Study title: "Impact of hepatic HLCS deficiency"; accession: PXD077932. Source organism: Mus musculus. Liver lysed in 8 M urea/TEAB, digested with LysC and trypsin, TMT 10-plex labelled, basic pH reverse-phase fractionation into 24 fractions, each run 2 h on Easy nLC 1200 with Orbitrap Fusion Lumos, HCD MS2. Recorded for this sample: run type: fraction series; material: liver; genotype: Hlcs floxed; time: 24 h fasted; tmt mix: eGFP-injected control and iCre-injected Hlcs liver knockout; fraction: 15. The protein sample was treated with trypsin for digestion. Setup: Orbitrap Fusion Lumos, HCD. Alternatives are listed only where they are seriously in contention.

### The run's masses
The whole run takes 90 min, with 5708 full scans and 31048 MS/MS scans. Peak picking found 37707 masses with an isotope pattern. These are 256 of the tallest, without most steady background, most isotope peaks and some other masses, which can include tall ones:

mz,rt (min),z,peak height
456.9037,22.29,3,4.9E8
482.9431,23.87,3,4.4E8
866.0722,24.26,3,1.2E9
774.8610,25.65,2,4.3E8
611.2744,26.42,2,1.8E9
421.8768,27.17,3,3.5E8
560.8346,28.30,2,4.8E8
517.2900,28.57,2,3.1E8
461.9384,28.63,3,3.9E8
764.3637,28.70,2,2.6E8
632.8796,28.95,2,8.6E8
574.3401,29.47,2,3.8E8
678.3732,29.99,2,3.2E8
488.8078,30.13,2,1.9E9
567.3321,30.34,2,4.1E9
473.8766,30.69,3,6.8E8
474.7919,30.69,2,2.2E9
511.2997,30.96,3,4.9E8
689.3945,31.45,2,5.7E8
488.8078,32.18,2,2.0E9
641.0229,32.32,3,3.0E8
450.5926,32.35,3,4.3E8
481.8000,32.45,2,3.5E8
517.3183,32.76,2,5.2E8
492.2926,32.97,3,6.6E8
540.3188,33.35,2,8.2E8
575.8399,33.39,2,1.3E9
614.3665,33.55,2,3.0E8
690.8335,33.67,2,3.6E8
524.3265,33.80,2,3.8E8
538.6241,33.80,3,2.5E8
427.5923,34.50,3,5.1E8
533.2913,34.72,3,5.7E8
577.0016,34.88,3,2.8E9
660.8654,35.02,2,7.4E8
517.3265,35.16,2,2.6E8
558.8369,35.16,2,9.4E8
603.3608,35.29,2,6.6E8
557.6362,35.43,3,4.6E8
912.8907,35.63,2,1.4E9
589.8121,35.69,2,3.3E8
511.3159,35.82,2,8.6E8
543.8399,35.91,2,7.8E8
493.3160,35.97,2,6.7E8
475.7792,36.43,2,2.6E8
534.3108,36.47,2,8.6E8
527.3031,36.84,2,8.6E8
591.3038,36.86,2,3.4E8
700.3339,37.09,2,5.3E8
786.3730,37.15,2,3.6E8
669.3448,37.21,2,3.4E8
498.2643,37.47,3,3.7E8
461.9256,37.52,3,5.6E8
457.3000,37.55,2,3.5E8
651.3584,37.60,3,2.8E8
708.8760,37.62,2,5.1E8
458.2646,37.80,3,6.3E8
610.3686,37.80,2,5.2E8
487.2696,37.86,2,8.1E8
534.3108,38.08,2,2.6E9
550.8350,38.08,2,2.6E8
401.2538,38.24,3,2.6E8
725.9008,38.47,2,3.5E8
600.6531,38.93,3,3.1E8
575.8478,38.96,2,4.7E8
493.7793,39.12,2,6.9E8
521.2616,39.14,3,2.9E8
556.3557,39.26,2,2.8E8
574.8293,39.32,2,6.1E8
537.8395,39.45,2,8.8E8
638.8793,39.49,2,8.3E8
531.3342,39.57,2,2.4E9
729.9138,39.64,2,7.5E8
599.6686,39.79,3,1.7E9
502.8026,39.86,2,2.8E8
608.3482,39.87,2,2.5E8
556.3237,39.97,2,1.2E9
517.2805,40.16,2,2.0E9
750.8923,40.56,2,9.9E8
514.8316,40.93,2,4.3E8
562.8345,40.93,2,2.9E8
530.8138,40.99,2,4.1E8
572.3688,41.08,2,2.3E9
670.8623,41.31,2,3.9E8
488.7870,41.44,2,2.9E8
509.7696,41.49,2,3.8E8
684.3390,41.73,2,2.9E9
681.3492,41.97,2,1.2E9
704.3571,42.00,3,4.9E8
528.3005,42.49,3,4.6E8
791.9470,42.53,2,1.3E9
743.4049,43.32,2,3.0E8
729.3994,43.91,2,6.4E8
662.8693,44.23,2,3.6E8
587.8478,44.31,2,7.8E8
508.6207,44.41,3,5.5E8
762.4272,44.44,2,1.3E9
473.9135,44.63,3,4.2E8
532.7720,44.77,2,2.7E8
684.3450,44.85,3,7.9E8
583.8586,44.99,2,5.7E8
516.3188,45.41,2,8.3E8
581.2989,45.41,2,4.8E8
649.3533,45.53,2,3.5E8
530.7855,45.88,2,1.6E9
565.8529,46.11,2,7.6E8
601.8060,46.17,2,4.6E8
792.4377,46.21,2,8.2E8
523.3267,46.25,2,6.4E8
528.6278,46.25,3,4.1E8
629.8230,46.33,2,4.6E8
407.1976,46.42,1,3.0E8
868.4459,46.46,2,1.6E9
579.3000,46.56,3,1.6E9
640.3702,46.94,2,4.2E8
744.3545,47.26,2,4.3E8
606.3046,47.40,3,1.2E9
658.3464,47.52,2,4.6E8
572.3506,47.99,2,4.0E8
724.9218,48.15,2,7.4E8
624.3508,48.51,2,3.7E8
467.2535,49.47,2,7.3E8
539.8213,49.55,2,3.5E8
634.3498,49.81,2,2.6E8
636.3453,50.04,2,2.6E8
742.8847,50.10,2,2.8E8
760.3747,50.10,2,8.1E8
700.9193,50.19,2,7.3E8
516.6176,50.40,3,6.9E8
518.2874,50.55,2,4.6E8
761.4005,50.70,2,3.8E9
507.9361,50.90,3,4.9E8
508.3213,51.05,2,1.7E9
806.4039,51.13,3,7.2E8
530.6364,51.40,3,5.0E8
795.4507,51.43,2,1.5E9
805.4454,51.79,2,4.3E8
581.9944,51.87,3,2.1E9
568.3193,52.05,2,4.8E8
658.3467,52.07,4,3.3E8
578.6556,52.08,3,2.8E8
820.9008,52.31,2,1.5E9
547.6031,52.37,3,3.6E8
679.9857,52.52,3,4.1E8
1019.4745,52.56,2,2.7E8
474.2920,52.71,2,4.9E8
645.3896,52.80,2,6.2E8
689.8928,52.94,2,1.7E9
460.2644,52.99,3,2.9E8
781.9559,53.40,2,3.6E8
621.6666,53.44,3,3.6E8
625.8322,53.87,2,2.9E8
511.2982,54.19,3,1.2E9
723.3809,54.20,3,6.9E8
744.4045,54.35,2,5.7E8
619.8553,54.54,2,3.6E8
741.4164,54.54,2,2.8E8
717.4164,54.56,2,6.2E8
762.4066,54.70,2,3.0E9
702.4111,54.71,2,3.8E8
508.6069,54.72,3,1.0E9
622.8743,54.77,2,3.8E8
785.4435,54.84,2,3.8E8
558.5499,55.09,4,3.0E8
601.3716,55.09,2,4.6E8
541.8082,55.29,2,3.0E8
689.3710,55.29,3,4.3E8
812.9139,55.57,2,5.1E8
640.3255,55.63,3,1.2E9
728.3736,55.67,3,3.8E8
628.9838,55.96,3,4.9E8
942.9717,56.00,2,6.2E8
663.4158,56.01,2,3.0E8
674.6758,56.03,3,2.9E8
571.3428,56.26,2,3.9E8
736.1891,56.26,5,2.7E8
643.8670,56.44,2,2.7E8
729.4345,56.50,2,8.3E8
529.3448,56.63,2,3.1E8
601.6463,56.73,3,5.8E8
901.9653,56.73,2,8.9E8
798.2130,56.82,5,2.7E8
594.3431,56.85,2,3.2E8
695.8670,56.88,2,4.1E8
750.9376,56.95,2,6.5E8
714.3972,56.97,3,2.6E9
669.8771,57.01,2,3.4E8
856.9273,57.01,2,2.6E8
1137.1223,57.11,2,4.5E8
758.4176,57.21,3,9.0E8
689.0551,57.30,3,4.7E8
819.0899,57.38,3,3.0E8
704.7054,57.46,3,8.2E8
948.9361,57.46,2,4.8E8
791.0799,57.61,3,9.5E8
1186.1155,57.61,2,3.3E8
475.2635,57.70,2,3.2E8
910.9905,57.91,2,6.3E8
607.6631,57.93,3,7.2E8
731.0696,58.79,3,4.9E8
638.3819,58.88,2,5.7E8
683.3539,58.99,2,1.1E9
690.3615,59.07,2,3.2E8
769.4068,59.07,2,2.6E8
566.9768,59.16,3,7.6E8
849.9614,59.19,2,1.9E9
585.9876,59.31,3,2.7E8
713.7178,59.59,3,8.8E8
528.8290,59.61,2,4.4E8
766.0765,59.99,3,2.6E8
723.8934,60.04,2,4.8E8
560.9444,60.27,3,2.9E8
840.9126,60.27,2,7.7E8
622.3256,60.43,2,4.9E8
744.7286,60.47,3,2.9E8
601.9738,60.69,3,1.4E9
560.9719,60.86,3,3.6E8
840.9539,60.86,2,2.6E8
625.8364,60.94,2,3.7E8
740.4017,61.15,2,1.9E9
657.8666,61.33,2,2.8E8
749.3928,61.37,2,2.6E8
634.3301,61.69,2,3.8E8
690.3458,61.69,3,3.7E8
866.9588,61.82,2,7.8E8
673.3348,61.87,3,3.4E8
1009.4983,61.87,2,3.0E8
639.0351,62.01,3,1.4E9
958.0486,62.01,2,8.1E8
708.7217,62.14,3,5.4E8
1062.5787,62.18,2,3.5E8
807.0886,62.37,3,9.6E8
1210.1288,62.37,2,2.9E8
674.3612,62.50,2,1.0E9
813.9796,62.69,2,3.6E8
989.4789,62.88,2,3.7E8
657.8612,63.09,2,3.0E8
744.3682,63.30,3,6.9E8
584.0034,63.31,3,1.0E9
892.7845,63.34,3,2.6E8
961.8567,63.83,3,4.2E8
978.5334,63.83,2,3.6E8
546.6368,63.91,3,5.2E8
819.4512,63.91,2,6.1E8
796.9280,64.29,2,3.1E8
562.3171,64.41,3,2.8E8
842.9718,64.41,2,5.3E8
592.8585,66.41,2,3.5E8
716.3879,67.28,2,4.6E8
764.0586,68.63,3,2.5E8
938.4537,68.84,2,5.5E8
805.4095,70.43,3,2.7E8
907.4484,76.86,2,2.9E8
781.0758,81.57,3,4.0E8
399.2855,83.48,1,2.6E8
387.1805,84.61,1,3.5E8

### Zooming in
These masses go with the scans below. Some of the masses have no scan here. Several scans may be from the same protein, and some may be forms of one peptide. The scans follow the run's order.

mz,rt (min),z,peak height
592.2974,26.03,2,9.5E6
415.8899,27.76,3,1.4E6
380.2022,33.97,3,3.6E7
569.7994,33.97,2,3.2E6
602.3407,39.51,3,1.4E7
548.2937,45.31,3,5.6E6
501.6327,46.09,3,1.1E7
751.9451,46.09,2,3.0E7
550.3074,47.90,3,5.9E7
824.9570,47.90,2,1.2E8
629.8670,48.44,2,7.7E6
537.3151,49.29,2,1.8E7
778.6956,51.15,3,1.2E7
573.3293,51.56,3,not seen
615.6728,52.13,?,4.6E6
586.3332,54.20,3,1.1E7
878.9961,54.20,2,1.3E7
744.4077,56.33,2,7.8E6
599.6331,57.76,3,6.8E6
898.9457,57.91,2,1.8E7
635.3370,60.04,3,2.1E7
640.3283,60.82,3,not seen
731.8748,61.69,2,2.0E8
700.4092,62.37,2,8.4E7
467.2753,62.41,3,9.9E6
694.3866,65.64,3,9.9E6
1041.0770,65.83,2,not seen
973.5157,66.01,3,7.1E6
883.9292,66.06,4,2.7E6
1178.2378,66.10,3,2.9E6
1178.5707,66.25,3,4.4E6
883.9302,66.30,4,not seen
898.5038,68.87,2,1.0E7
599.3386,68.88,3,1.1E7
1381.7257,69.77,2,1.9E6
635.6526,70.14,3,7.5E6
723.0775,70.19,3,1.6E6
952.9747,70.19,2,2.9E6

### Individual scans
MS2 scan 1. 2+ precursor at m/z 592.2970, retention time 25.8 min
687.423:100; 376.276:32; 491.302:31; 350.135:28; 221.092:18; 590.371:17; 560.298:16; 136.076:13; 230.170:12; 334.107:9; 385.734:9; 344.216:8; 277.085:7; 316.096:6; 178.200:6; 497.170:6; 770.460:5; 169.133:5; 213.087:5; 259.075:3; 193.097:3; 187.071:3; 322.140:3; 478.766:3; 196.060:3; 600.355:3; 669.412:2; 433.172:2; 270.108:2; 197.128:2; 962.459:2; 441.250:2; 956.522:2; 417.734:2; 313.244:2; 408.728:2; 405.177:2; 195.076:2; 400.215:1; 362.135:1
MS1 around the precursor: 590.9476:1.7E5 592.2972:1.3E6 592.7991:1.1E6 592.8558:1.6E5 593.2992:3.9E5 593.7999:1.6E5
Rank 1: YGEM(+15.99)PVDK(+229.16) 99%
Annotation:
  136.076 imm. Y
  169.133 internal PV-CO
  187.071 internal GE
  193.097 a2
  197.128 internal PV
  221.092 b2
  230.170 cleaved tag
  259.075 internal EM(+15.99)-H2O
  277.085 internal EM(+15.99)
  316.096 internal GEM(+15.99)-H2O
  322.140 a3
  334.107 internal GEM(+15.99)
  344.216 y4++
  350.135 b3
  376.276 y1
  385.734 y5-CH4SO++
  408.728 y5-H2O++
  417.734 y5++
  433.172 b4-CH4SO
  491.302 y2
  497.170 b4
  560.298 p-CH4SO++
  590.371 y3
  669.412 y4-H2O
  687.423 y4
  770.460 y5-CH4SO
  956.522 y7-CH4SO

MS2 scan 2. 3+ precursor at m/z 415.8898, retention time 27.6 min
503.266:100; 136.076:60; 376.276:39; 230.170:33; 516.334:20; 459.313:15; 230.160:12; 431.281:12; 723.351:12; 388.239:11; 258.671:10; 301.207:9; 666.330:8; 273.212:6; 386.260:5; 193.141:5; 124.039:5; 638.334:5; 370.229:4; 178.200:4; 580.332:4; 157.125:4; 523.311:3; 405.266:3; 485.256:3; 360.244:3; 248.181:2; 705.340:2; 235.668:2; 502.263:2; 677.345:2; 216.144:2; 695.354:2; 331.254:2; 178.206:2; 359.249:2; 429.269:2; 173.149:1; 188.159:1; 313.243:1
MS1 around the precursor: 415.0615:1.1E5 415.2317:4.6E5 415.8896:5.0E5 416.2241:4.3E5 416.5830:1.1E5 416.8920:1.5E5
Rank 1: (+229.16)-ASDYGM(+15.99)K(+229.16) 99%
Annotation:
  136.076 imm. Y
  230.170 cleaved tag
  273.212 a1
  301.207 b1
  359.249 y1-NH3
  360.244 a2
  370.229 b2-H2O
  376.276 y1
  388.239 b2
  459.313 y2-CH4SO
  485.256 b3-H2O
  503.266 b3
  516.334 y3-CH4SO
  523.311 y2
  580.332 y3
  638.334 a4
  666.330 b4
  695.354 a5
  705.340 b5-H2O
  723.351 b5

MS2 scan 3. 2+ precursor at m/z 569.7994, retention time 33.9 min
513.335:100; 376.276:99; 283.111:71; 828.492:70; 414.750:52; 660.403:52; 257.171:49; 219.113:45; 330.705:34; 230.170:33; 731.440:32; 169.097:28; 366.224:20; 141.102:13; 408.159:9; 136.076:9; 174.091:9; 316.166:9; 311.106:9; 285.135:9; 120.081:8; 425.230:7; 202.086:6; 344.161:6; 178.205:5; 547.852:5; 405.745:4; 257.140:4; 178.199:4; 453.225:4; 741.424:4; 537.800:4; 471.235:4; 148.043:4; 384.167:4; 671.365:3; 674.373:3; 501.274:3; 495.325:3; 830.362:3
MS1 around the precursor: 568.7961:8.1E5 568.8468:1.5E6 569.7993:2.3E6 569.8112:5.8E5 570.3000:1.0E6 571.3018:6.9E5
Rank 1: M(+15.99)YPAFHK(+229.16) 99%
Annotation:
  120.081 imm. F
  136.076 imm. Y
  141.102 internal PA-CO
  169.097 internal PA
  219.113 internal AF
  230.170 cleaved tag
  257.140 internal FH-CO
  283.111 a2
  285.135 internal FH
  311.106 b2
  316.166 internal PAF
  344.161 b3-CH4SO
  366.224 y4++
  376.276 y1
  408.159 b3
  414.750 y5++
  453.225 internal PAFH
  495.325 y2-H2O
  513.335 y2
  537.800 p-CH4SO++
  660.403 y3
  731.440 y4
  828.492 y5

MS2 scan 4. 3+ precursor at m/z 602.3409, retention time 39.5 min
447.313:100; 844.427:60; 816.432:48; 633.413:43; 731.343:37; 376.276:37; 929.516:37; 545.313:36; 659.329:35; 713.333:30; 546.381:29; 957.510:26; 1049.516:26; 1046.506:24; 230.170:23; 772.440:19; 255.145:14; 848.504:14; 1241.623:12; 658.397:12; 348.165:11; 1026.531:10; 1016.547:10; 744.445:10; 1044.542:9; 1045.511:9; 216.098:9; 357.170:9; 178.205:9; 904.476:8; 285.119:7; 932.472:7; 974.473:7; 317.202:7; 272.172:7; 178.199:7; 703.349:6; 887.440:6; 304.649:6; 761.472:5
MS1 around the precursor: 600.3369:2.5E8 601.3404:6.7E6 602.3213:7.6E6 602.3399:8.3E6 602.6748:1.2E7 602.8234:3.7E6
Rank 1: RGNNTTSLLSQSVAK(+229.16) 99%
Annotation:
  216.098 internal NT
  230.170 cleaved tag
  357.170 b7-H2O++
  376.276 y1
  447.313 y2
  546.381 y3
  633.413 y4
  703.349 a7
  713.333 b7-H2O
  731.343 b7
  744.445 y5-NH3
  761.472 y5
  816.432 a8
  844.427 b8
  848.504 y6
  929.516 a9
  957.510 b9
  1016.547 a10
  1026.531 b10-H2O
  1044.542 b10
  1241.623 b12-H2O

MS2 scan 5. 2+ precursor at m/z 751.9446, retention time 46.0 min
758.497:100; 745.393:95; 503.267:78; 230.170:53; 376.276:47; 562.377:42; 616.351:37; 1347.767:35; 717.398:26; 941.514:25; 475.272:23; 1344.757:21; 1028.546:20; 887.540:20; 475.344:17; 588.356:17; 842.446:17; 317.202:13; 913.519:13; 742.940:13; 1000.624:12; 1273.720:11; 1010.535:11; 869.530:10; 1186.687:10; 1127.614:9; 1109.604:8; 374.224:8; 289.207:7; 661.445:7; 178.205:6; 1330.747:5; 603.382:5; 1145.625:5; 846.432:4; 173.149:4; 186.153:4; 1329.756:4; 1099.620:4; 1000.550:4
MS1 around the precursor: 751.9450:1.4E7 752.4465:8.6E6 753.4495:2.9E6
Rank 1: (+229.16)-SGEIEPVSVK(+229.16) 99%
Annotation:
  230.170 cleaved tag
  289.207 a1
  317.202 b1
  374.224 b2
  376.276 y1
  475.272 a3
  475.344 y2
  503.267 b3
  562.377 y3
  588.356 a4
  616.351 b4
  661.445 y4
  717.398 a5
  742.940 p-H2O++
  745.393 b5
  758.497 y5
  842.446 b6
  869.530 y6-H2O
  887.540 y6
  913.519 a7
  941.514 b7
  1000.550 a8
  1000.624 y7
  1010.535 b8-H2O
  1028.546 b8
  1099.620 a9
  1109.604 b9-H2O
  1127.614 b9
  1186.687 y9

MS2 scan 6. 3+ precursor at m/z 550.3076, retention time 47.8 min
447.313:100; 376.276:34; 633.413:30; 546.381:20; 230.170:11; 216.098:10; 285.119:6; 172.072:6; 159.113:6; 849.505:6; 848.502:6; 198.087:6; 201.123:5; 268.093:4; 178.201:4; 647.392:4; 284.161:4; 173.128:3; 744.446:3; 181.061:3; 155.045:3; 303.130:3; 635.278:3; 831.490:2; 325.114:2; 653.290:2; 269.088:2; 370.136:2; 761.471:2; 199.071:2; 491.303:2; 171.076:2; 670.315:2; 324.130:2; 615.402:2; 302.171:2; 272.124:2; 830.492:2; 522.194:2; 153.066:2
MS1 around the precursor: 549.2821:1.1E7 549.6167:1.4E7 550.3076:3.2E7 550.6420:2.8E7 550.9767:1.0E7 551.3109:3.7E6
Compared with scan 4, this peptide measures about 156.10 Da lighter. The peaks in common include scan 4's y1, y2, y3, y4, y5 and y6.
Rank 1: GNNTTSLLSQSVAK(+229.16) 99%
Annotation:
  155.045 b2-NH3
  172.072 b2
  173.128 internal SL-CO
  198.087 internal NT-H2O
  201.123 internal SL
  216.098 internal NT
  230.170 cleaved tag
  269.088 b3-NH3
  284.161 internal TSL-H2O
  285.119 internal SQS-H2O
  302.171 internal TSL
  303.130 internal SQS
  370.136 b4-NH3
  376.276 y1
  447.313 y2
  546.381 y3
  615.402 y4-H2O
  633.413 y4
  670.315 b7-H2O
  744.446 y5-NH3
  761.471 y5
  830.492 y6-H2O
  848.502 y6
  849.505 y6 M+1

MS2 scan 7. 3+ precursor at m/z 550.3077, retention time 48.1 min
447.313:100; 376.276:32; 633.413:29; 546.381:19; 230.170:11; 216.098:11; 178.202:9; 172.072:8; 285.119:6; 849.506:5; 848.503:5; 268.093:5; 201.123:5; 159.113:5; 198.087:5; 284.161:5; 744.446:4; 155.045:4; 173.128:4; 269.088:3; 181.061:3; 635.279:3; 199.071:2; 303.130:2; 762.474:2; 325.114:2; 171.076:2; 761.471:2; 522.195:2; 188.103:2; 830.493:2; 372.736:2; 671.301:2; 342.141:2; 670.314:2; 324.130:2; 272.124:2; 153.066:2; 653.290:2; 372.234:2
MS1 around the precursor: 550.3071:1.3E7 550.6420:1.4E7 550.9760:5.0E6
The same precursor as scan 6 and at about the same time. Recurring here: scan 6's b2, y1, y2, y3, y4, y5 and y6.
Rank 1: GNNTTSLLSQSVAK(+229.16) 99%
Annotation:
  155.045 b2-NH3
  172.072 b2
  173.128 internal SL-CO
  188.103 internal NT-CO
  198.087 internal NT-H2O
  201.123 internal SL
  216.098 internal NT
  230.170 cleaved tag
  269.088 b3-NH3
  285.119 internal SQS-H2O
  303.130 internal SQS
  372.234 y5-H2O++
  376.276 y1
  447.313 y2
  546.381 y3
  633.413 y4
  670.314 b7-H2O
  671.301 b7-NH3
  744.446 y5-NH3
  761.471 y5
  830.493 y6-H2O
  848.503 y6
  849.506 y6 M+1

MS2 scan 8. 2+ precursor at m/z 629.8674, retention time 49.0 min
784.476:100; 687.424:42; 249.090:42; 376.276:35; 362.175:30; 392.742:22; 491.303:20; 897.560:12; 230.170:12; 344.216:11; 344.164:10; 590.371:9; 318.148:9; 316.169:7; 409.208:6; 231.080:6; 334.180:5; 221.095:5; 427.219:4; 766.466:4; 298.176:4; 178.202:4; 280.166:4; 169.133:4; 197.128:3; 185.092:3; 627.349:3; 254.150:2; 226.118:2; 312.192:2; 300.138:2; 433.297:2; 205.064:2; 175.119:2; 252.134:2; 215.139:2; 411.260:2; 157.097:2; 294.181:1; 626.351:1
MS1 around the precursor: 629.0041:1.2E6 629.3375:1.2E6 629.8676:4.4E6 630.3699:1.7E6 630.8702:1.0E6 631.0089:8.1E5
Rank 1: M(+15.99)TILPPVDK(+229.16) 99%
Annotation:
  169.133 internal PV-CO
  185.092 b2-CH4SO
  197.128 internal PV
  215.139 internal TI
  221.095 a2
  230.170 cleaved tag
  231.080 b2-H2O
  249.090 b2
  294.181 internal PPV
  298.176 b3-CH4SO
  334.180 a3
  344.164 b3-H2O
  344.216 y4++
  362.175 b3
  376.276 y1
  392.742 y5++
  409.208 internal PPVD
  411.260 b4-CH4SO
  491.303 y2
  590.371 y3
  687.424 y4
  766.466 y5-H2O
  784.476 y5
  897.560 y6

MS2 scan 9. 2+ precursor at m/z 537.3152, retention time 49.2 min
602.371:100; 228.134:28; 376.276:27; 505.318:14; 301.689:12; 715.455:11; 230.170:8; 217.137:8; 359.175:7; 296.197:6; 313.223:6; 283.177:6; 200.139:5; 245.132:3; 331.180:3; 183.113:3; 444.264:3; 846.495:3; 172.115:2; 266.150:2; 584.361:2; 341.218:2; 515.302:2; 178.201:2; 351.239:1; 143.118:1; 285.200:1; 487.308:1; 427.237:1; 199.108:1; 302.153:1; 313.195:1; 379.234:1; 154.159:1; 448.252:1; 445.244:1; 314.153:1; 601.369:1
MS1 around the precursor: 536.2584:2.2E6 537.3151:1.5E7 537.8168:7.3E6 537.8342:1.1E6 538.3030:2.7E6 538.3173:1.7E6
Rank 1: GGIMLPEK(+229.16) 99%
Annotation:
  200.139 a3
  217.137 internal IM-CO
  228.134 b3
  230.170 cleaved tag
  245.132 internal IM
  302.153 internal GIM
  331.180 a4
  359.175 b4
  376.276 y1
  487.308 y2-H2O
  505.318 y2
  584.361 y3-H2O
  602.371 y3
  715.455 y4
  846.495 y5

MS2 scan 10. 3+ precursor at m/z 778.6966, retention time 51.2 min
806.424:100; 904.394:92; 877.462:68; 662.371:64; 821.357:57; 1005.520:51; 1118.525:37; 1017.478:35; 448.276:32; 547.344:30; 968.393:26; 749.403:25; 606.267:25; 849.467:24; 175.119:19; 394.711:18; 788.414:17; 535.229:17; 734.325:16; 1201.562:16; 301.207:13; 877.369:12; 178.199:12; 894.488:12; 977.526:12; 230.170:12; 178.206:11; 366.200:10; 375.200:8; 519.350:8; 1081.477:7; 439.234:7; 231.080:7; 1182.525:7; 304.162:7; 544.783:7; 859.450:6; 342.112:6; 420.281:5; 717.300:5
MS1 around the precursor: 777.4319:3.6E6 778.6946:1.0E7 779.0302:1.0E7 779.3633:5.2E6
Rank 1: (+229.16)-AFVDSGAQM(+15.99)TIM(+15.99)SQAC(+57.02)AER 99%
Annotation:
  175.119 y1
  230.170 cleaved tag
  301.207 b1
  304.162 y2
  375.200 y3
  420.281 a2
  448.276 b2
  519.350 a3
  535.229 y4
  547.344 b3
  606.267 y5
  662.371 b4
  717.300 y6-NH3
  734.325 y6
  749.403 b5
  788.414 b6-H2O
  806.424 b6
  821.357 y7
  849.467 a7
  859.450 b7-H2O
  877.462 b7
  904.394 y8-CH4SO
  968.393 y8
  977.526 a8
  1005.520 b8
  1017.478 y9-CH4SO
  1081.477 y9
  1118.525 y10-CH4SO
  1182.525 y10

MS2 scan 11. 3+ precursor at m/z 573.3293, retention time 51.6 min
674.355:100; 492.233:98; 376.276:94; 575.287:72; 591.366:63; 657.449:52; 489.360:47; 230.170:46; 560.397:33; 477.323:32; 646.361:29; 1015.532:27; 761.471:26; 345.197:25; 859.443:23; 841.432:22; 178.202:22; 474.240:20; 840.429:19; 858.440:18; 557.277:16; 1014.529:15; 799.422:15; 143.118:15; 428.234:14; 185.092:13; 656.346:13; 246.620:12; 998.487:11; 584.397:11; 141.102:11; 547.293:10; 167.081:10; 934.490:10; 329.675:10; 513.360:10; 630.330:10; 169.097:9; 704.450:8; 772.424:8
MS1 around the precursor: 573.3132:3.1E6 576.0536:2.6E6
Rank 1: (+229.16)-DETVPSVGINTK(+229.16) 99%
Annotation:
  167.081 internal PS-H2O
  185.092 internal PS
  230.170 cleaved tag
  345.197 b1
  376.276 y1
  474.240 b2
  477.323 y2
  547.293 a3
  557.277 b3-H2O
  575.287 b3
  591.366 y3
  646.361 a4
  656.346 b4-H2O
  674.355 b4
  704.450 y4
  761.471 y5
  840.429 b6-H2O
  858.440 b6
  1014.529 b8

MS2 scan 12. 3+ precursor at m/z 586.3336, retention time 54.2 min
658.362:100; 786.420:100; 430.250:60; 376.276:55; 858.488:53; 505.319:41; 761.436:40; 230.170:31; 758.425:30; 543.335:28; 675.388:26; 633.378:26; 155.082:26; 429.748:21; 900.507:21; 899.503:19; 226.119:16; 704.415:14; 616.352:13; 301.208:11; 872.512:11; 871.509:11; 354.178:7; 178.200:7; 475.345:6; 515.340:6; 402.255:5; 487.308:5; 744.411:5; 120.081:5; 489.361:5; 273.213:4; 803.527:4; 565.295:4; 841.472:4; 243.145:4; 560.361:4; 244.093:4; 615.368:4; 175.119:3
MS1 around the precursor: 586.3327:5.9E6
Rank 1: (+229.16)-AELDQLPGAQEK(+229.16) 99%
Annotation:
  155.082 internal PG
  226.119 internal PGA
  230.170 cleaved tag
  244.093 internal DQ
  273.213 a1
  301.208 b1
  354.178 internal PGAQ
  376.276 y1
  402.255 a2
  429.748 y6++
  430.250 b2
  487.308 y2-H2O
  505.319 y2
  515.340 a3
  543.335 b3
  615.368 y3-H2O
  616.352 y3-NH3
  633.378 y3
  658.362 b4
  704.415 y4
  744.411 y5-NH3
  758.425 a5
  761.436 y5
  786.420 b5
  858.488 y6
  871.509 a6
  872.512 a6 M+1
  899.503 b6
  900.507 b6 M+1

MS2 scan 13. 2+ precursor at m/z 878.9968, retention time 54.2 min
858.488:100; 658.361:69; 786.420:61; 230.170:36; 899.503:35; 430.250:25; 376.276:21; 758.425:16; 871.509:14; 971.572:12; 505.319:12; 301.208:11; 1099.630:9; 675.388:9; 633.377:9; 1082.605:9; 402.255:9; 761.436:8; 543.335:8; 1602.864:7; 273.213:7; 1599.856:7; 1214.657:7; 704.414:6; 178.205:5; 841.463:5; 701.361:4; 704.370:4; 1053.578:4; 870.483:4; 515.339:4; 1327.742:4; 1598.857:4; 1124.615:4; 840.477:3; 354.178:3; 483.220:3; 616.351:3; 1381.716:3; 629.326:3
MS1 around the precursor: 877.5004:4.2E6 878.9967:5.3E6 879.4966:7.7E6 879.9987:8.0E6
Same neutral mass as scan 12, at another charge and at about the same time. The peaks in common include that scan's b5, b6, y1, y2, y3, y4, y5 and y6.
Rank 1: (+229.16)-AELDQLPGAQEK(+229.16) 99%
Annotation:
  230.170 cleaved tag
  273.213 a1
  301.208 b1
  354.178 internal PGAQ
  376.276 y1
  402.255 a2
  430.250 b2
  483.220 internal PGAQE
  505.319 y2
  515.339 a3
  543.335 b3
  616.351 y3-NH3
  633.377 y3
  658.361 b4
  704.414 y4
  758.425 a5
  761.436 y5
  786.420 b5
  840.477 y6-H2O
  841.463 y6-NH3
  858.488 y6
  870.483 p-NH3++
  871.509 a6
  899.503 b6
  971.572 y7
  1053.578 b8
  1082.605 y8-NH3
  1099.630 y8
  1124.615 b9
  1214.657 y9
  1327.742 y10
  1381.716 b11

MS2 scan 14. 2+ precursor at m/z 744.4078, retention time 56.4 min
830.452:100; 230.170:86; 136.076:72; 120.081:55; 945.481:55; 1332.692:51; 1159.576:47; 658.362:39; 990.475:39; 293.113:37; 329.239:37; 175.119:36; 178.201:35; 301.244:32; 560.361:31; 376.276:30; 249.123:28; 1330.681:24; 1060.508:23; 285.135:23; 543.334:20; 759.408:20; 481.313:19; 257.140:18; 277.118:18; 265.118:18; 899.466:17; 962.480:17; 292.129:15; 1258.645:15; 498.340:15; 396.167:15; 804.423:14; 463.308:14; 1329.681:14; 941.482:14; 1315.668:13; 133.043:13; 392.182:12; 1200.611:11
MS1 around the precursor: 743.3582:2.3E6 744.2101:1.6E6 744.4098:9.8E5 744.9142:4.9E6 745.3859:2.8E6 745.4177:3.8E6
Rank 1: (+229.16)-VVDDTAC(+57.02)PLLR 99%
Annotation:
  133.043 imm. C(cam)
  175.119 y1
  230.170 cleaved tag
  301.244 a1
  329.239 b1
  481.313 y4-NH3
  498.340 y4
  543.334 b3
  658.362 b4
  759.408 b5
  830.452 b6
  945.481 y8
  962.480 a7
  990.475 b7
  1060.508 y9
  1159.576 y10
  1200.611 b9

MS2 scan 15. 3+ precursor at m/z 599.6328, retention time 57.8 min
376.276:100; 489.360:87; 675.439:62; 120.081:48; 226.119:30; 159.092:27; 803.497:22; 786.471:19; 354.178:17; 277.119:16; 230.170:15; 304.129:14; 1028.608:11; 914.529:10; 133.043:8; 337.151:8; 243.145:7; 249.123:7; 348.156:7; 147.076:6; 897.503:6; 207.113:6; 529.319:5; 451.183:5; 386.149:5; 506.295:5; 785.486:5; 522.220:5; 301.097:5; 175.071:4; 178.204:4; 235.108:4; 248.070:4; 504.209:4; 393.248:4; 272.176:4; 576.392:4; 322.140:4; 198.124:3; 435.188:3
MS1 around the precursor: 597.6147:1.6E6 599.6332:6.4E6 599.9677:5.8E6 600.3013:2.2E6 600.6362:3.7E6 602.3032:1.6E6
Rank 1: SSFEASC(+57.02)PQQWIK(+229.16) 99%
Annotation:
  120.081 imm. F
  133.043 imm. C(cam)
  147.076 a2
  159.092 imm. W
  175.071 b2
  198.124 internal PQ-CO
  207.113 internal SF-CO
  226.119 internal PQ
  230.170 cleaved tag
  235.108 internal SF
  248.070 internal SC(+57.02)
  249.123 internal FE-CO
  277.119 internal FE
  304.129 b3-H2O
  322.140 b3
  348.156 internal FEA
  354.178 internal PQQ
  376.276 y1
  386.149 internal C(+57.02)PQ
  435.188 internal SFEA
  451.183 b4
  489.360 y2
  504.209 b5-H2O
  506.295 y6-NH3++
  522.220 b5
  675.439 y3
  785.486 y4-H2O
  786.471 y4-NH3
  803.497 y4
  914.529 y5-NH3
  1028.608 y6

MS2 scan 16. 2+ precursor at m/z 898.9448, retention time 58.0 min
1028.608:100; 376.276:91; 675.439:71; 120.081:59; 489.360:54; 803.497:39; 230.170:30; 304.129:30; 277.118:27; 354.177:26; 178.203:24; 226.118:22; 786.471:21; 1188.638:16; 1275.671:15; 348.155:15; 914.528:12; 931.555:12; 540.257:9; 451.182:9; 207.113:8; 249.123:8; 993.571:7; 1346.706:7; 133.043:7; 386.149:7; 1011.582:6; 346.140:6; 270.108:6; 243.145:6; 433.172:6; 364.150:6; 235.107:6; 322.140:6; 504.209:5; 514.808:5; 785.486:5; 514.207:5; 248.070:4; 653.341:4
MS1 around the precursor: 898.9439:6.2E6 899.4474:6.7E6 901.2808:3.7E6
The same neutral mass as scan 15, at another charge and at about the same time. Shared peaks include scan 15's b3, b4, y1, y2, y3, y4 and y6.
Rank 1: SSFEASC(+57.02)PQQWIK(+229.16) 99%
Annotation:
  120.081 imm. F
  133.043 imm. C(cam)
  207.113 internal SF-CO
  226.118 internal PQ
  230.170 cleaved tag
  235.107 internal SF
  248.070 internal SC(+57.02)
  249.123 internal FE-CO
  277.118 internal FE
  304.129 b3-H2O
  322.140 b3
  346.140 internal SFE-H2O
  348.155 internal FEA
  354.177 internal PQQ
  364.150 internal SFE
  376.276 y1
  386.149 internal C(+57.02)PQ
  433.172 b4-H2O
  451.182 b4
  489.360 y2
  504.209 b5-H2O
  514.207 internal C(+57.02)PQQ
  514.808 y6++
  540.257 internal PQQW
  653.341 internal PQQWI
  675.439 y3
  785.486 y4-H2O
  786.471 y4-NH3
  803.497 y4
  914.528 y5-NH3
  931.555 y5
  1011.582 y6-NH3
  1028.608 y6
  1188.638 y7
  1275.671 y8
  1346.706 y9

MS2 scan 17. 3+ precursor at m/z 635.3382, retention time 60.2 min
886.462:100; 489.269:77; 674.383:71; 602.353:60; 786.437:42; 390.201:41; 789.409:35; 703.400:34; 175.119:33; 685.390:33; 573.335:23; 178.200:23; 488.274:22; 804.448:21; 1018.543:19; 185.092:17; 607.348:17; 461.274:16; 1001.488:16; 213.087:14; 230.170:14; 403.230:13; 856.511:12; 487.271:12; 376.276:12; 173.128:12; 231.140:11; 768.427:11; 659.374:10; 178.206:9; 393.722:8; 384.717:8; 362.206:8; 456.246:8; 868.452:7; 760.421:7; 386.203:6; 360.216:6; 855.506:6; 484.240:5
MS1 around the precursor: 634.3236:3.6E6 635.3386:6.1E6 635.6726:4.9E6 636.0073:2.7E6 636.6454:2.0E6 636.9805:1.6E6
Rank 1: (+229.16)-C(+57.02)VLTTVDPDTGIIDR 99%
Annotation:
  175.119 y1
  185.092 internal DP-CO
  213.087 internal DP
  230.170 cleaved tag
  362.206 a1
  386.203 y3-NH3
  390.201 b1
  403.230 y3
  461.274 a2
  484.240 internal PDTGI
  489.269 b2
  573.335 y5
  602.353 b3
  674.383 y6
  685.390 b4-H2O
  703.400 b4
  786.437 b5-H2O
  789.409 y7
  804.448 b5
  868.452 y8-H2O
  886.462 y8
  1001.488 y9
  1018.543 b7

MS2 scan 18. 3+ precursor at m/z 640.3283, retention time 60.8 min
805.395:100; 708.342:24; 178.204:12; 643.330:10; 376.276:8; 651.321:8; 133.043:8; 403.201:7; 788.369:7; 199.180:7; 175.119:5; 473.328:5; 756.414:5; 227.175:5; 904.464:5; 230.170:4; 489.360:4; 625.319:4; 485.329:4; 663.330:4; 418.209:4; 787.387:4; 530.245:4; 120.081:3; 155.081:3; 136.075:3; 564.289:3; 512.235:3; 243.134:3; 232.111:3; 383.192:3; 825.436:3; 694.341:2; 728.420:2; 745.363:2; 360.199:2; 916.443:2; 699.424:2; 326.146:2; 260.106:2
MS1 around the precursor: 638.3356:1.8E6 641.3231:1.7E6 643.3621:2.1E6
Rank 1: LLEETGIC(+57.02)VVPGSGFGQR 99%
Annotation:
  120.081 imm. F
  133.043 imm. C(cam)
  155.081 internal PG
  175.119 y1
  199.180 a2
  227.175 b2
  232.111 internal C(+57.02)V-CO
  243.134 internal LE
  260.106 internal C(+57.02)V
  360.199 y3
  403.201 y8++
  564.289 y5
  625.319 b6-H2O
  643.330 b6
  651.321 y6
  708.342 y7
  728.420 a7
  756.414 b7
  787.387 y8-H2O
  788.369 y8-NH3
  805.395 y8
  904.464 y9
  916.443 b8

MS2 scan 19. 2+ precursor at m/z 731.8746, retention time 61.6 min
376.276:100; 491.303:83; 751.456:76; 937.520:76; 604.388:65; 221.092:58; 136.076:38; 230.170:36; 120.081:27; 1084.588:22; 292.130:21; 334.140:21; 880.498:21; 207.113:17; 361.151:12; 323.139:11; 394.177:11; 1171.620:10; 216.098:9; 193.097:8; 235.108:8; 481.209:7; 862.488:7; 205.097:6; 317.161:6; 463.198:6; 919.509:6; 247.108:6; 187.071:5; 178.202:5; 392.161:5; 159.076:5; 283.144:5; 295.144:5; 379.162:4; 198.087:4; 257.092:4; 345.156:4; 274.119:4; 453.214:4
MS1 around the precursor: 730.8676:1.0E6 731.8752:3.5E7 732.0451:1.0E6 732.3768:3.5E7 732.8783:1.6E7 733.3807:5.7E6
Rank 1: YGASFGEFIDK(+229.16) 99%
Annotation:
  120.081 imm. F
  136.076 imm. Y
  159.076 internal AS
  187.071 internal GE
  193.097 a2
  198.087 internal GAS-H2O
  205.097 internal FG
  207.113 internal SF-CO
  216.098 internal GAS
  221.092 b2
  230.170 cleaved tag
  235.108 internal SF
  274.119 b3-H2O
  292.130 b3
  334.140 internal FGE
  361.151 b4-H2O
  376.276 y1
  379.162 b4
  481.209 internal FGEF
  491.303 y2
  604.388 y3
  751.456 y4
  862.488 y5-H2O
  880.498 y5
  919.509 y6-H2O
  937.520 y6
  1084.588 y7
  1171.620 y8

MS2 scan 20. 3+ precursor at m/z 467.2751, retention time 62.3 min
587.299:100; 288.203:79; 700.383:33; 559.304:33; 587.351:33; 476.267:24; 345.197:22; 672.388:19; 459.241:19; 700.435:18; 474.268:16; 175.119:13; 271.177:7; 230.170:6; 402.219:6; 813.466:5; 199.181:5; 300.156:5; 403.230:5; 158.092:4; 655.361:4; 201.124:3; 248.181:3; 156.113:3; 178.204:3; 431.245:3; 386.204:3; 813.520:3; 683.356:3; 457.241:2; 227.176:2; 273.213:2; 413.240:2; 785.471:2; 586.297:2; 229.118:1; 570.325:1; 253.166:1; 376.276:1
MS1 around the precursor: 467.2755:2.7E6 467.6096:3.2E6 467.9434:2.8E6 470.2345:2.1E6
Rank 1: (+229.16)-N(+0.98)GGQILIADLR 99%
Annotation:
  158.092 y1-NH3
  175.119 y1
  199.181 internal IL-CO
  201.124 internal DL-CO
  227.176 internal IL
  229.118 internal DL
  230.170 cleaved tag
  271.177 y2-NH3
  288.203 y2
  300.156 internal IAD
  345.197 b1
  386.204 y3-NH3
  402.219 b2
  403.230 y3
  413.240 internal LIAD
  431.245 a3
  457.241 y4-NH3
  459.241 b3
  474.268 y4
  559.304 a4
  570.325 y5-NH3
  587.299 b4
  587.351 y5
  672.388 a5
  683.356 b5-NH3
  700.383 b5
  700.435 y6
  785.471 a6
  813.466 b6
  813.520 y7

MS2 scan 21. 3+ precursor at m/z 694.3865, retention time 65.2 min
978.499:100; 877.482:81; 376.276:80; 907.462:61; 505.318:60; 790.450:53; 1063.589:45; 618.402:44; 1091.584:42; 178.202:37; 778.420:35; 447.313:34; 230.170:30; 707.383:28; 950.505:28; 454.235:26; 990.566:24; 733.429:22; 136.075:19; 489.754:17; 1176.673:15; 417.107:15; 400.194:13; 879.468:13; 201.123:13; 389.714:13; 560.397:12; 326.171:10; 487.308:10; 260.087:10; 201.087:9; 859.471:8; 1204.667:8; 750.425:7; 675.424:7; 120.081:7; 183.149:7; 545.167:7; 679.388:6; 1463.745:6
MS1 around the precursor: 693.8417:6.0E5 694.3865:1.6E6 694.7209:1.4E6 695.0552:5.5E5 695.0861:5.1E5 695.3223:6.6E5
Rank 1: ERNPPLAEALLSGDLEK(+229.16) 99%
Annotation:
  201.087 internal AE
  201.123 internal LS
  230.170 cleaved tag
  260.087 internal SGD
  376.276 y1
  389.714 b7++
  400.194 b3
  454.235 b8++
  487.308 y2-H2O
  489.754 b9++
  505.318 y2
  618.402 y3
  679.388 a6
  707.383 b6
  733.429 y4
  750.425 a7
  778.420 b7
  790.450 y5
  859.471 y6-H2O
  877.482 y6
  879.468 a8
  907.462 b8
  950.505 a9
  978.499 b9
  990.566 y7
  1063.589 a10
  1091.584 b10
  1176.673 a11
  1204.667 b11
  1463.745 b14

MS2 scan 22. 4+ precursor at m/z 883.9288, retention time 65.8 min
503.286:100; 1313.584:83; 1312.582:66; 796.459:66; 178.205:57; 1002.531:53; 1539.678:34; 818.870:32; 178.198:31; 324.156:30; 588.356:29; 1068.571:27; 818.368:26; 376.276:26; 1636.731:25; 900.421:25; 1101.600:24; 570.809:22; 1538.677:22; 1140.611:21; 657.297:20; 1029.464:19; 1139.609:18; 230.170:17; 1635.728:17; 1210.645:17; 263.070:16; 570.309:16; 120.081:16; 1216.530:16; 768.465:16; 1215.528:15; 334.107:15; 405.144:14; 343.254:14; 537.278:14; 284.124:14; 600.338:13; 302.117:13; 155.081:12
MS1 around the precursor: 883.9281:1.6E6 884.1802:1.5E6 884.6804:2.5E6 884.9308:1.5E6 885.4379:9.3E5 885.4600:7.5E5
Rank 1: (+229.16)-LC(+57.02)PPVSGQAAM(+15.99)DIVVNPPEPGEESFEQFSR 90%
Annotation:
  120.081 imm. F
  155.081 internal PG
  230.170 cleaved tag
  263.070 internal M(+15.99)D
  284.124 internal EPG
  324.156 internal PPE
  334.107 internal AM(+15.99)D
  343.254 b1
  405.144 internal AAM(+15.99)D
  503.286 b2
  537.278 y4
  600.338 b3
  768.465 a5
  796.459 b5
  818.368 y14++
  818.870 y14++ M+1
  900.421 y7
  1029.464 y8
  1068.571 b8
  1139.609 b9
  1140.611 b9 M+1
  1210.645 b10
  1215.528 y10
  1216.530 y10 M+1
  1312.582 y11
  1313.584 y11 M+1
  1538.677 y13
  1539.678 y13 M+1
  1635.728 y14
  1636.731 y14 M+1

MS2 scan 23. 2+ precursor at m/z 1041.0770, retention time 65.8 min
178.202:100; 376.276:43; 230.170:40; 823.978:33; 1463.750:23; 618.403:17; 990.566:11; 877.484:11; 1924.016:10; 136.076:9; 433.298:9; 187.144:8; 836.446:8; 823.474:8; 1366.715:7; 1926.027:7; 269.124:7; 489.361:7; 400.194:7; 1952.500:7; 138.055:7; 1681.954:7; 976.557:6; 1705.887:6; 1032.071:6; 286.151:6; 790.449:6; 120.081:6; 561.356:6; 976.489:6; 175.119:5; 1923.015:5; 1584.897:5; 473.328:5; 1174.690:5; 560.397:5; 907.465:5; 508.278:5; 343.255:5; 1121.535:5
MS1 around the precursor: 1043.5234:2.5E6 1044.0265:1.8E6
Same neutral mass as scan 21, at another charge. Recurring here: that scan's b3, b8, b14, y1, y3, y5, y6 and y7.
Rank 1: ERNPPLAEALLSGDLEK(+229.16) 99%
Annotation:
  230.170 cleaved tag
  269.124 b2-NH3
  286.151 b2
  376.276 y1
  400.194 b3
  508.278 internal PPLAE
  618.403 y3
  790.449 y5
  877.484 y6
  907.465 b8
  976.557 y16++
  990.566 y7
  1032.071 p-H2O++
  1174.690 y9
  1463.750 b14
  1584.897 y13
  1681.954 y14
  1705.887 b16

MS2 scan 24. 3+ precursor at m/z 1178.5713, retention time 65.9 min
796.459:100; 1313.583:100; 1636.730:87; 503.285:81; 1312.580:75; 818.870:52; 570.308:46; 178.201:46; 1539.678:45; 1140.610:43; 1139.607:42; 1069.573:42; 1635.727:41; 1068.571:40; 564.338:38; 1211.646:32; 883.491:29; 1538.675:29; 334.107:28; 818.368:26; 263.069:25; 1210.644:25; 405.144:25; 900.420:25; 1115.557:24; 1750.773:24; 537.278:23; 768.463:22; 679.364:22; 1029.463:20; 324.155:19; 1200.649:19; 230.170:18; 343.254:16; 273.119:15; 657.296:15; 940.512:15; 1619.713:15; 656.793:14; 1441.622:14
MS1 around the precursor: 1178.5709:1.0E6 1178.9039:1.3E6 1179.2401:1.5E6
Rank 1: (+229.16)-LC(+57.02)PPVSGQAAM(+15.99)DIVVNPPEPGEESFEQFSR isolated at M+1 98%
Annotation:
  230.170 cleaved tag
  263.069 internal M(+15.99)D
  273.119 internal SGQ
  324.155 internal PPE
  334.107 internal AM(+15.99)D
  343.254 b1
  405.144 internal AAM(+15.99)D
  503.285 b2
  537.278 y4
  656.793 y11++
  657.296 y11++ M+1
  768.463 a5
  796.459 b5
  818.368 y14++
  818.870 y14++ M+1
  883.491 b6
  900.420 y7
  940.512 b7
  1029.463 y8
  1068.571 b8
  1069.573 b8 M+1
  1139.607 b9
  1140.610 b9 M+1
  1210.644 b10
  1211.646 b10 M+1
  1312.580 y11
  1313.583 y11 M+1
  1441.622 y12
  1538.675 y13
  1539.678 y13 M+1
  1635.727 y14
  1636.730 y14 M+1

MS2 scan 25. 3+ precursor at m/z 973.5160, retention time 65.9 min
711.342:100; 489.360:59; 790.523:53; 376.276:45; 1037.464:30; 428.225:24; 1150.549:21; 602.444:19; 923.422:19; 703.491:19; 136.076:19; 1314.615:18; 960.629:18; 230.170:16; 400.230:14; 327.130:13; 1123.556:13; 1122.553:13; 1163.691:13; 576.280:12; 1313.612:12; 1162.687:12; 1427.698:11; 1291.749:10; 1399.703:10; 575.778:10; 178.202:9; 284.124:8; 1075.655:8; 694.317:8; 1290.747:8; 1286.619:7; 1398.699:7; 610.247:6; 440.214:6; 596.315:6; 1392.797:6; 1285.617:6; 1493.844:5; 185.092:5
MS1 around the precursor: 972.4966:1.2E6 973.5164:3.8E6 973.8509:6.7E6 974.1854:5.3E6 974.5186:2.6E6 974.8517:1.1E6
Rank 1: RDGVPADPDNIYLTTGASDGISTILK(+229.16) 99%
Annotation:
  136.076 imm. Y
  230.170 cleaved tag
  284.124 internal PAD
  327.130 internal PDN
  376.276 y1
  400.230 a4
  428.225 b4
  440.214 internal PDNI
  489.360 y2
  575.778 b11++
  576.280 b11++ M+1
  596.315 b6
  602.444 y3
  610.247 internal PADPDN
  694.317 b7-NH3
  703.491 y4
  711.342 b7
  790.523 y5
  923.422 b9
  960.629 y7
  1037.464 b10
  1075.655 y8
  1122.553 a11
  1123.556 a11 M+1
  1150.549 b11
  1162.687 y9
  1163.691 y9 M+1
  1285.617 a12
  1286.619 a12 M+1
  1290.747 y11
  1291.749 y11 M+1
  1313.612 b12
  1314.615 b12 M+1

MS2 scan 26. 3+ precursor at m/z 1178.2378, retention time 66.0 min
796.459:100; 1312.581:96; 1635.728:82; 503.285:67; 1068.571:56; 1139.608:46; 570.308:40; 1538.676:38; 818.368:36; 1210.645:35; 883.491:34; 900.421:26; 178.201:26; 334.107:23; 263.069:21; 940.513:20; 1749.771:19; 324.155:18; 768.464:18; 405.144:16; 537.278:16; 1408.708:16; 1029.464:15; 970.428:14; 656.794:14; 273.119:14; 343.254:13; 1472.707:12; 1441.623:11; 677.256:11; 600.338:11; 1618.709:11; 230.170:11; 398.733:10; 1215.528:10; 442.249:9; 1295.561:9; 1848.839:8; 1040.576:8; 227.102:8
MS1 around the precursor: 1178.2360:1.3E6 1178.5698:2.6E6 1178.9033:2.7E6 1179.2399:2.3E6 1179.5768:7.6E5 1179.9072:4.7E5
Same neutral mass as scan 22, in a different charge state and at about the same time. The peaks in common include scan 22's y4, y7, y8, y10, y11, y13, y14 and y14++.
Rank 1: (+229.16)-LC(+57.02)PPVSGQAAM(+15.99)DIVVNPPEPGEESFEQFSR 99%
Annotation:
  227.102 internal PE
  230.170 cleaved tag
  263.069 internal M(+15.99)D
  273.119 internal SGQ
  324.155 internal PPE
  334.107 internal AM(+15.99)D
  343.254 b1
  405.144 internal AAM(+15.99)D
  503.285 b2
  537.278 y4
  600.338 b3
  656.794 y11++
  768.464 a5
  796.459 b5
  818.368 y14++
  883.491 b6
  900.421 y7
  940.513 b7
  1029.464 y8
  1040.576 a8
  1068.571 b8
  1139.608 b9
  1210.645 b10
  1215.528 y10
  1295.561 y11-NH3
  1312.581 y11
  1408.708 b12-CH4SO
  1441.623 y12
  1472.707 b12
  1538.676 y13
  1618.709 y14-NH3
  1635.728 y14
  1749.771 y15
  1848.839 y16

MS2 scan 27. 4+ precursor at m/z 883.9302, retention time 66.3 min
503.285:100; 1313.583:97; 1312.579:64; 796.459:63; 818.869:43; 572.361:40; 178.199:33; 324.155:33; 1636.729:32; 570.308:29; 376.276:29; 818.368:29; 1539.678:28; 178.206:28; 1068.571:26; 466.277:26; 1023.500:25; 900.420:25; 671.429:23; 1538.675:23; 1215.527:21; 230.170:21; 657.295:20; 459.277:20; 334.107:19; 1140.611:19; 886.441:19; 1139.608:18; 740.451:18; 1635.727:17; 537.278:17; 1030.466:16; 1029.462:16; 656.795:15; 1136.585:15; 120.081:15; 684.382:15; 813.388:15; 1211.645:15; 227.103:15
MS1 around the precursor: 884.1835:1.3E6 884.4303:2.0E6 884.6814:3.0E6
The same neutral mass as scan 26, in a different charge state and at about the same time. Shared peaks include that scan's y7, y8, y10, y11, y11++, y13, y14 and y14++.
Rank 1: (+229.16)-LC(+57.02)PPVSGQAAM(+15.99)DIVVNPPEPGEESFEQFSR 90%
Annotation:
  120.081 imm. F
  227.103 internal PE
  230.170 cleaved tag
  324.155 internal PPE
  334.107 internal AM(+15.99)D
  503.285 b2
  537.278 y4
  656.795 y11++
  657.295 y11++ M+1
  796.459 b5
  813.388 y6
  818.368 y14++
  818.869 y14++ M+1
  900.420 y7
  1029.462 y8
  1030.466 y8 M+1
  1068.571 b8
  1139.608 b9
  1140.611 b9 M+1
  1215.527 y10
  1312.579 y11
  1313.583 y11 M+1
  1538.675 y13
  1539.678 y13 M+1
  1635.727 y14
  1636.729 y14 M+1

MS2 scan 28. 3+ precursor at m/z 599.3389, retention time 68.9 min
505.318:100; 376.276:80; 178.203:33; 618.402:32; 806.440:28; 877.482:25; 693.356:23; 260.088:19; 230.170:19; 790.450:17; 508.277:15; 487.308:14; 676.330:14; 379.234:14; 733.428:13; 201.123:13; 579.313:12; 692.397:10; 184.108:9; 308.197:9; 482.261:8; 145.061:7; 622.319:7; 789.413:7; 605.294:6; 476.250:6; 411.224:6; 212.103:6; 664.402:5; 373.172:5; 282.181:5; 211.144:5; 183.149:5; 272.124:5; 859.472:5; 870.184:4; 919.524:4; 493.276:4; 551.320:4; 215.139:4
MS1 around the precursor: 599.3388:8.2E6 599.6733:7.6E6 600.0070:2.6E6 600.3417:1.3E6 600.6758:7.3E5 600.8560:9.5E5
Compared with scan 21, this peptide measures about 285.14 Da lighter. Shared peaks include that scan's y1, y2, y3, y4, y5 and y6. Shifted by that mass: that scan's b7 to 493.276 (b5 here), b8 to 622.319 (b6 here), b9 to 693.356 (b7 here), b10 to 806.440 (b8 here), b11 to 919.524 (b9 here).
Rank 1: NPPLAEALLSGDLEK(+229.16) 99%
Annotation:
  145.061 internal SG
  183.149 internal PL-CO
  184.108 a2
  201.123 internal LS
  211.144 internal PL
  212.103 b2
  230.170 cleaved tag
  260.088 internal SGD
  272.124 internal AEA
  282.181 internal PLA
  308.197 internal PPL
  373.172 internal LSGD
  376.276 y1
  379.234 internal PPLA
  411.224 internal PLAE
  476.250 b5-NH3
  482.261 internal PLAEA
  487.308 y2-H2O
  493.276 b5
  505.318 y2
  508.277 internal PPLAE
  579.313 internal PPLAEA
  605.294 b6-NH3
  618.402 y3
  622.319 b6
  676.330 b7-NH3
  693.356 b7
  733.428 y4
  789.413 b8-NH3
  790.450 y5
  806.440 b8
  859.472 y6-H2O
  877.482 y6
  919.524 b9

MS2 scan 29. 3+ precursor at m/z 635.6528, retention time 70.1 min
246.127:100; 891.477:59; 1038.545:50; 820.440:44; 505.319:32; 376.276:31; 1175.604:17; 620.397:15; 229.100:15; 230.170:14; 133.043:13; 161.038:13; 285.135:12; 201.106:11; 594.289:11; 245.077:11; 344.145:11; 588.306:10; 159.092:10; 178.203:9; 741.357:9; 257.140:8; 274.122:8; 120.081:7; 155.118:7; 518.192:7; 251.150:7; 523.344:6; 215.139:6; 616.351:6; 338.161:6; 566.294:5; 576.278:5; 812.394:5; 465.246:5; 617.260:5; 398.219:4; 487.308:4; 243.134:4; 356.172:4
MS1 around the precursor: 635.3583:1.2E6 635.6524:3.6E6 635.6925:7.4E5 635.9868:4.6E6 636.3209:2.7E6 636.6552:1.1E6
Rank 1: C(+57.02)IEDVIHFAWEEK(+229.16) 99%
Annotation:
  120.081 imm. F
  133.043 a1
  159.092 imm. W
  215.139 internal IE-CO
  230.170 cleaved tag
  243.134 internal IE
  245.077 internal ED
  246.127 a2
  251.150 internal IH
  257.140 internal HF-CO
  274.122 b2
  285.135 internal HF
  344.145 internal EDV
  356.172 internal HFA
  376.276 y1
  398.219 internal IHF
  465.246 internal DVIH
  487.308 y2-H2O
  505.319 y2
  518.192 b4
  588.306 y7++
  616.351 y3-H2O
  617.260 b5
  820.440 y4
  891.477 y5
  1038.545 y6
  1175.604 y7

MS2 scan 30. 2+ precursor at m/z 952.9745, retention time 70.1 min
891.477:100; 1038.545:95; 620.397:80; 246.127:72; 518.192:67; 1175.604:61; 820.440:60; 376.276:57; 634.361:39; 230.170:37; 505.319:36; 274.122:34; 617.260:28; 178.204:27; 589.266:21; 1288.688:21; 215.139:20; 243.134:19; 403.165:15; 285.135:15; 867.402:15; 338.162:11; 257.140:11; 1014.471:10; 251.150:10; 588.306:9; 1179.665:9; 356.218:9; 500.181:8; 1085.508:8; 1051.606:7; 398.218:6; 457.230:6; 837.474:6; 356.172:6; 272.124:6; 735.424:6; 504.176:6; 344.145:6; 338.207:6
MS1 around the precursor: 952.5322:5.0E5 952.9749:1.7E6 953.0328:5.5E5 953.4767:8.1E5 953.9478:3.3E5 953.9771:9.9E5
Same neutral mass as scan 29, at another charge and at about the same time. Recurring here: scan 29's b5, y1, y2, y4, y5, y6, y7 and y7++.
Rank 1: C(+57.02)IEDVIHFAWEEK(+229.16) 99%
Annotation:
  215.139 internal IE-CO
  230.170 cleaved tag
  243.134 internal IE
  246.127 a2
  251.150 internal IH
  257.140 internal HF-CO
  274.122 b2
  285.135 internal HF
  344.145 internal EDV
  356.172 internal HFA
  376.276 y1
  398.218 internal IHF
  403.165 b3
  457.230 internal IEDV
  500.181 b4-H2O
  505.319 y2
  518.192 b4
  588.306 y7++
  589.266 a5
  617.260 b5
  634.361 y3
  820.440 y4
  867.402 b7
  891.477 y5
  1014.471 b8
  1038.545 y6
  1085.508 b9
  1175.604 y7
  1288.688 y8

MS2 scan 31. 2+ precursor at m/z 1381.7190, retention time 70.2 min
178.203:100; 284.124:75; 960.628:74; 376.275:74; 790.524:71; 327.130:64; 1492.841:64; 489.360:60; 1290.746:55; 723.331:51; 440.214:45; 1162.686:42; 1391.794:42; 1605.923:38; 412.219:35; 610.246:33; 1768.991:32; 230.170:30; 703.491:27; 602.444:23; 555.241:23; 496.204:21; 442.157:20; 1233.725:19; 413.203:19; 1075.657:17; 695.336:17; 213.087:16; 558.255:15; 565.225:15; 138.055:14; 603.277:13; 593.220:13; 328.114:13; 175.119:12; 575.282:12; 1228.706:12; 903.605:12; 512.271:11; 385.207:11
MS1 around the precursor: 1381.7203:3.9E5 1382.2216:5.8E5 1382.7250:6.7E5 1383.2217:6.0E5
Against scan 25, this peptide measures about 156.10 Da lighter. The peaks in common include scan 25's y2, y3, y4, y5, y7, y8, y9 and y11. Moved by the same mass: scan 25's b6 to 440.214 (b5 here), b7 to 555.241 (b6 here).
Rank 1: DGVPADPDNIYLTTGASDGISTILK(+229.16) 99%
Annotation:
  213.087 internal DP
  230.170 cleaved tag
  284.124 internal PAD
  327.130 internal PDN
  328.114 internal DPD
  376.275 y1
  412.219 a5
  440.214 b5
  442.157 internal DPDN
  489.360 y2
  496.204 internal PADPD
  555.241 b6
  602.444 y3
  603.277 internal PDNIY
  610.246 internal PADPDN
  703.491 y4
  790.524 y5
  903.605 y6
  960.628 y7
  1075.657 y8
  1162.686 y9
  1233.725 y10
  1290.746 y11
  1391.794 y12
  1492.841 y13
  1605.923 y14
  1768.991 y15

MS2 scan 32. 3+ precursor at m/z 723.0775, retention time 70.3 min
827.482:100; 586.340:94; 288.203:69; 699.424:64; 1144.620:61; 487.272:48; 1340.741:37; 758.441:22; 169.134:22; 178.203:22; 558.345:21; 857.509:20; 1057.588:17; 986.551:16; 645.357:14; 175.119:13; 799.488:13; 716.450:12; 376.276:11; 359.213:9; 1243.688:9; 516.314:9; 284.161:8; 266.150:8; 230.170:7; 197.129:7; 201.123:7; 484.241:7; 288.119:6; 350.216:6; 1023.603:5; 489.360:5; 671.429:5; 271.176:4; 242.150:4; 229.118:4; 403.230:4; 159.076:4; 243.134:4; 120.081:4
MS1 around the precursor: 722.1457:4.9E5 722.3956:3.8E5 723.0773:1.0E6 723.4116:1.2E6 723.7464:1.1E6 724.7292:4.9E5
Rank 1: (+229.16)-EQVLQPVSAEVLELDIR 99%
Annotation:
  159.076 internal SA
  169.134 internal PV-CO
  175.119 y1
  197.129 internal PV
  201.123 internal EV-CO
  229.118 internal EV
  230.170 cleaved tag
  242.150 internal LQ
  243.134 internal LE
  266.150 internal PVS-H2O
  271.176 y2-NH3
  284.161 internal PVS
  288.119 internal SAE
  288.203 y2
  359.213 b1
  403.230 y3
  484.241 internal PVSAE
  487.272 b2
  516.314 y4
  558.345 a3
  586.340 b3
  645.357 y5
  671.429 a4
  699.424 b4
  758.441 y6
  799.488 a5
  827.482 b5
  857.509 y7
  986.551 y8
  1023.603 b7
  1057.588 y9
  1144.620 y10
  1243.688 y11
  1340.741 y12

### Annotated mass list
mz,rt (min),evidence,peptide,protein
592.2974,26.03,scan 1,YGEM(+15.99)PVDK(+229.16),Ilk
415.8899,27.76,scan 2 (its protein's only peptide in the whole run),(+229.16)-ASDYGM(+15.99)K(+229.16),Mlec (rests on one peptide)
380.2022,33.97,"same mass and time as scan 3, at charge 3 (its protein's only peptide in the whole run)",M(+15.99)YPAFHK(+229.16),Gulo (rests on one peptide)
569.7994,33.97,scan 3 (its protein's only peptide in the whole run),M(+15.99)YPAFHK(+229.16),Gulo (rests on one peptide)
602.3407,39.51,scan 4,RGNNTTSLLSQSVAK(+229.16),Uqcrc2
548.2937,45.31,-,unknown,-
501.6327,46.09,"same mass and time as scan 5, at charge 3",(+229.16)-SGEIEPVSVK(+229.16),Hspe1
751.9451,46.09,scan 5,(+229.16)-SGEIEPVSVK(+229.16),Hspe1
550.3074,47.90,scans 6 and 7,GNNTTSLLSQSVAK(+229.16),Uqcrc2
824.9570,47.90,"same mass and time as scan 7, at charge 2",GNNTTSLLSQSVAK(+229.16),Uqcrc2
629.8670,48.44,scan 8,M(+15.99)TILPPVDK(+229.16),Gpt2
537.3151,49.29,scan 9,GGIMLPEK(+229.16),Hspe1
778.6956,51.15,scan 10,(+229.16)-AFVDSGAQM(+15.99)TIM(+15.99)SQAC(+57.02)AER,Ddi2 (or a close relative)
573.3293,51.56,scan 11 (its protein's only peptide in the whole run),(+229.16)-DETVPSVGINTK(+229.16),Acot3 (rests on one peptide)
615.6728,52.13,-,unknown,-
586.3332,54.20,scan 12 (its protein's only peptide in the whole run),(+229.16)-AELDQLPGAQEK(+229.16),Abcg2 (rests on one peptide)
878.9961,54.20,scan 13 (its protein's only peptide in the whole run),(+229.16)-AELDQLPGAQEK(+229.16),Abcg2 (rests on one peptide)
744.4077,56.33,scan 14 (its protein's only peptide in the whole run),(+229.16)-VVDDTAC(+57.02)PLLR,Slc44a2 (rests on one peptide)
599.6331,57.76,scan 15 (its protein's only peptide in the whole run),SSFEASC(+57.02)PQQWIK(+229.16),Coa6 (rests on one peptide)
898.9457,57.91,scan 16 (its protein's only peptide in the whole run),SSFEASC(+57.02)PQQWIK(+229.16),Coa6 (rests on one peptide)
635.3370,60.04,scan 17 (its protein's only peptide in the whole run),(+229.16)-C(+57.02)VLTTVDPDTGIIDR,Mtarc2 (rests on one peptide)
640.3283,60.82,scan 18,LLEETGIC(+57.02)VVPGSGFGQR,Gpt2
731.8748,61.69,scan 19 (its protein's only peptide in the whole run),YGASFGEFIDK(+229.16),Atp5pb (rests on one peptide)
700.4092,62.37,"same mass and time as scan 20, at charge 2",(+229.16)-N(+0.98)GGQILIADLR,Sec13
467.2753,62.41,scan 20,(+229.16)-N(+0.98)GGQILIADLR,Sec13
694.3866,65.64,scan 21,ERNPPLAEALLSGDLEK(+229.16),Ddi2
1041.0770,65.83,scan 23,ERNPPLAEALLSGDLEK(+229.16),Ddi2
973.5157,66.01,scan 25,RDGVPADPDNIYLTTGASDGISTILK(+229.16),Gpt2
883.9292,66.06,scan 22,(+229.16)-LC(+57.02)PPVSGQAAM(+15.99)DIVVNPPEPGEESFEQFSR,Gpt2
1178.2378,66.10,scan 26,(+229.16)-LC(+57.02)PPVSGQAAM(+15.99)DIVVNPPEPGEESFEQFSR,Gpt2
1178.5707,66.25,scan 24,(+229.16)-LC(+57.02)PPVSGQAAM(+15.99)DIVVNPPEPGEESFEQFSR isolated at M+1,Gpt2
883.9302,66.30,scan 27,(+229.16)-LC(+57.02)PPVSGQAAM(+15.99)DIVVNPPEPGEESFEQFSR,Gpt2
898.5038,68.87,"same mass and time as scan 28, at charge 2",NPPLAEALLSGDLEK(+229.16),Ddi2
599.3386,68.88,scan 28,NPPLAEALLSGDLEK(+229.16),Ddi2
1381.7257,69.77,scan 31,DGVPADPDNIYLTTGASDGISTILK(+229.16),Gpt2
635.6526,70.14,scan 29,C(+57.02)IEDVIHFAWEEK(+229.16),Gpt2
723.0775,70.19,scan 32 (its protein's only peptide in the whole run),(+229.16)-EQVLQPVSAEVLELDIR,Gnl1 (rests on one peptide)
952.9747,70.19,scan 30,C(+57.02)IEDVIHFAWEEK(+229.16),Gpt2

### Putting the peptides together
- Scans 4, 6 and 7: 2 peptides of Cytochrome b-c1 complex subunit 2, mitochondrial (Uqcrc2, Q9DB77). These scans cover residues 301-315 of its 453 residues.
- Scans 5 and 9: 2 peptides of 10 kDa heat shock protein, mitochondrial (Hspe1, Q64433). These scans cover residues 29-36 and 57-66 of its 102 residues.
- Scans 8, 18, 22, 24, 25, 26, 27, 29, 30 and 31: 6 peptides of Alanine aminotransferase 2 (Gpt2, Q8BGT5). These scans cover residues 170-195, 280-292, 374-403, 469-486 and 494-502 of its 522 residues.
- Scans 10, 21, 23 and 28: 3 peptides of Protein DDI1 homolog 2 (Ddi2, A2ADY9). These scans cover residues 154-170 and 249-267 of its 399 residues. 1 of the peptides could also come from a close relative.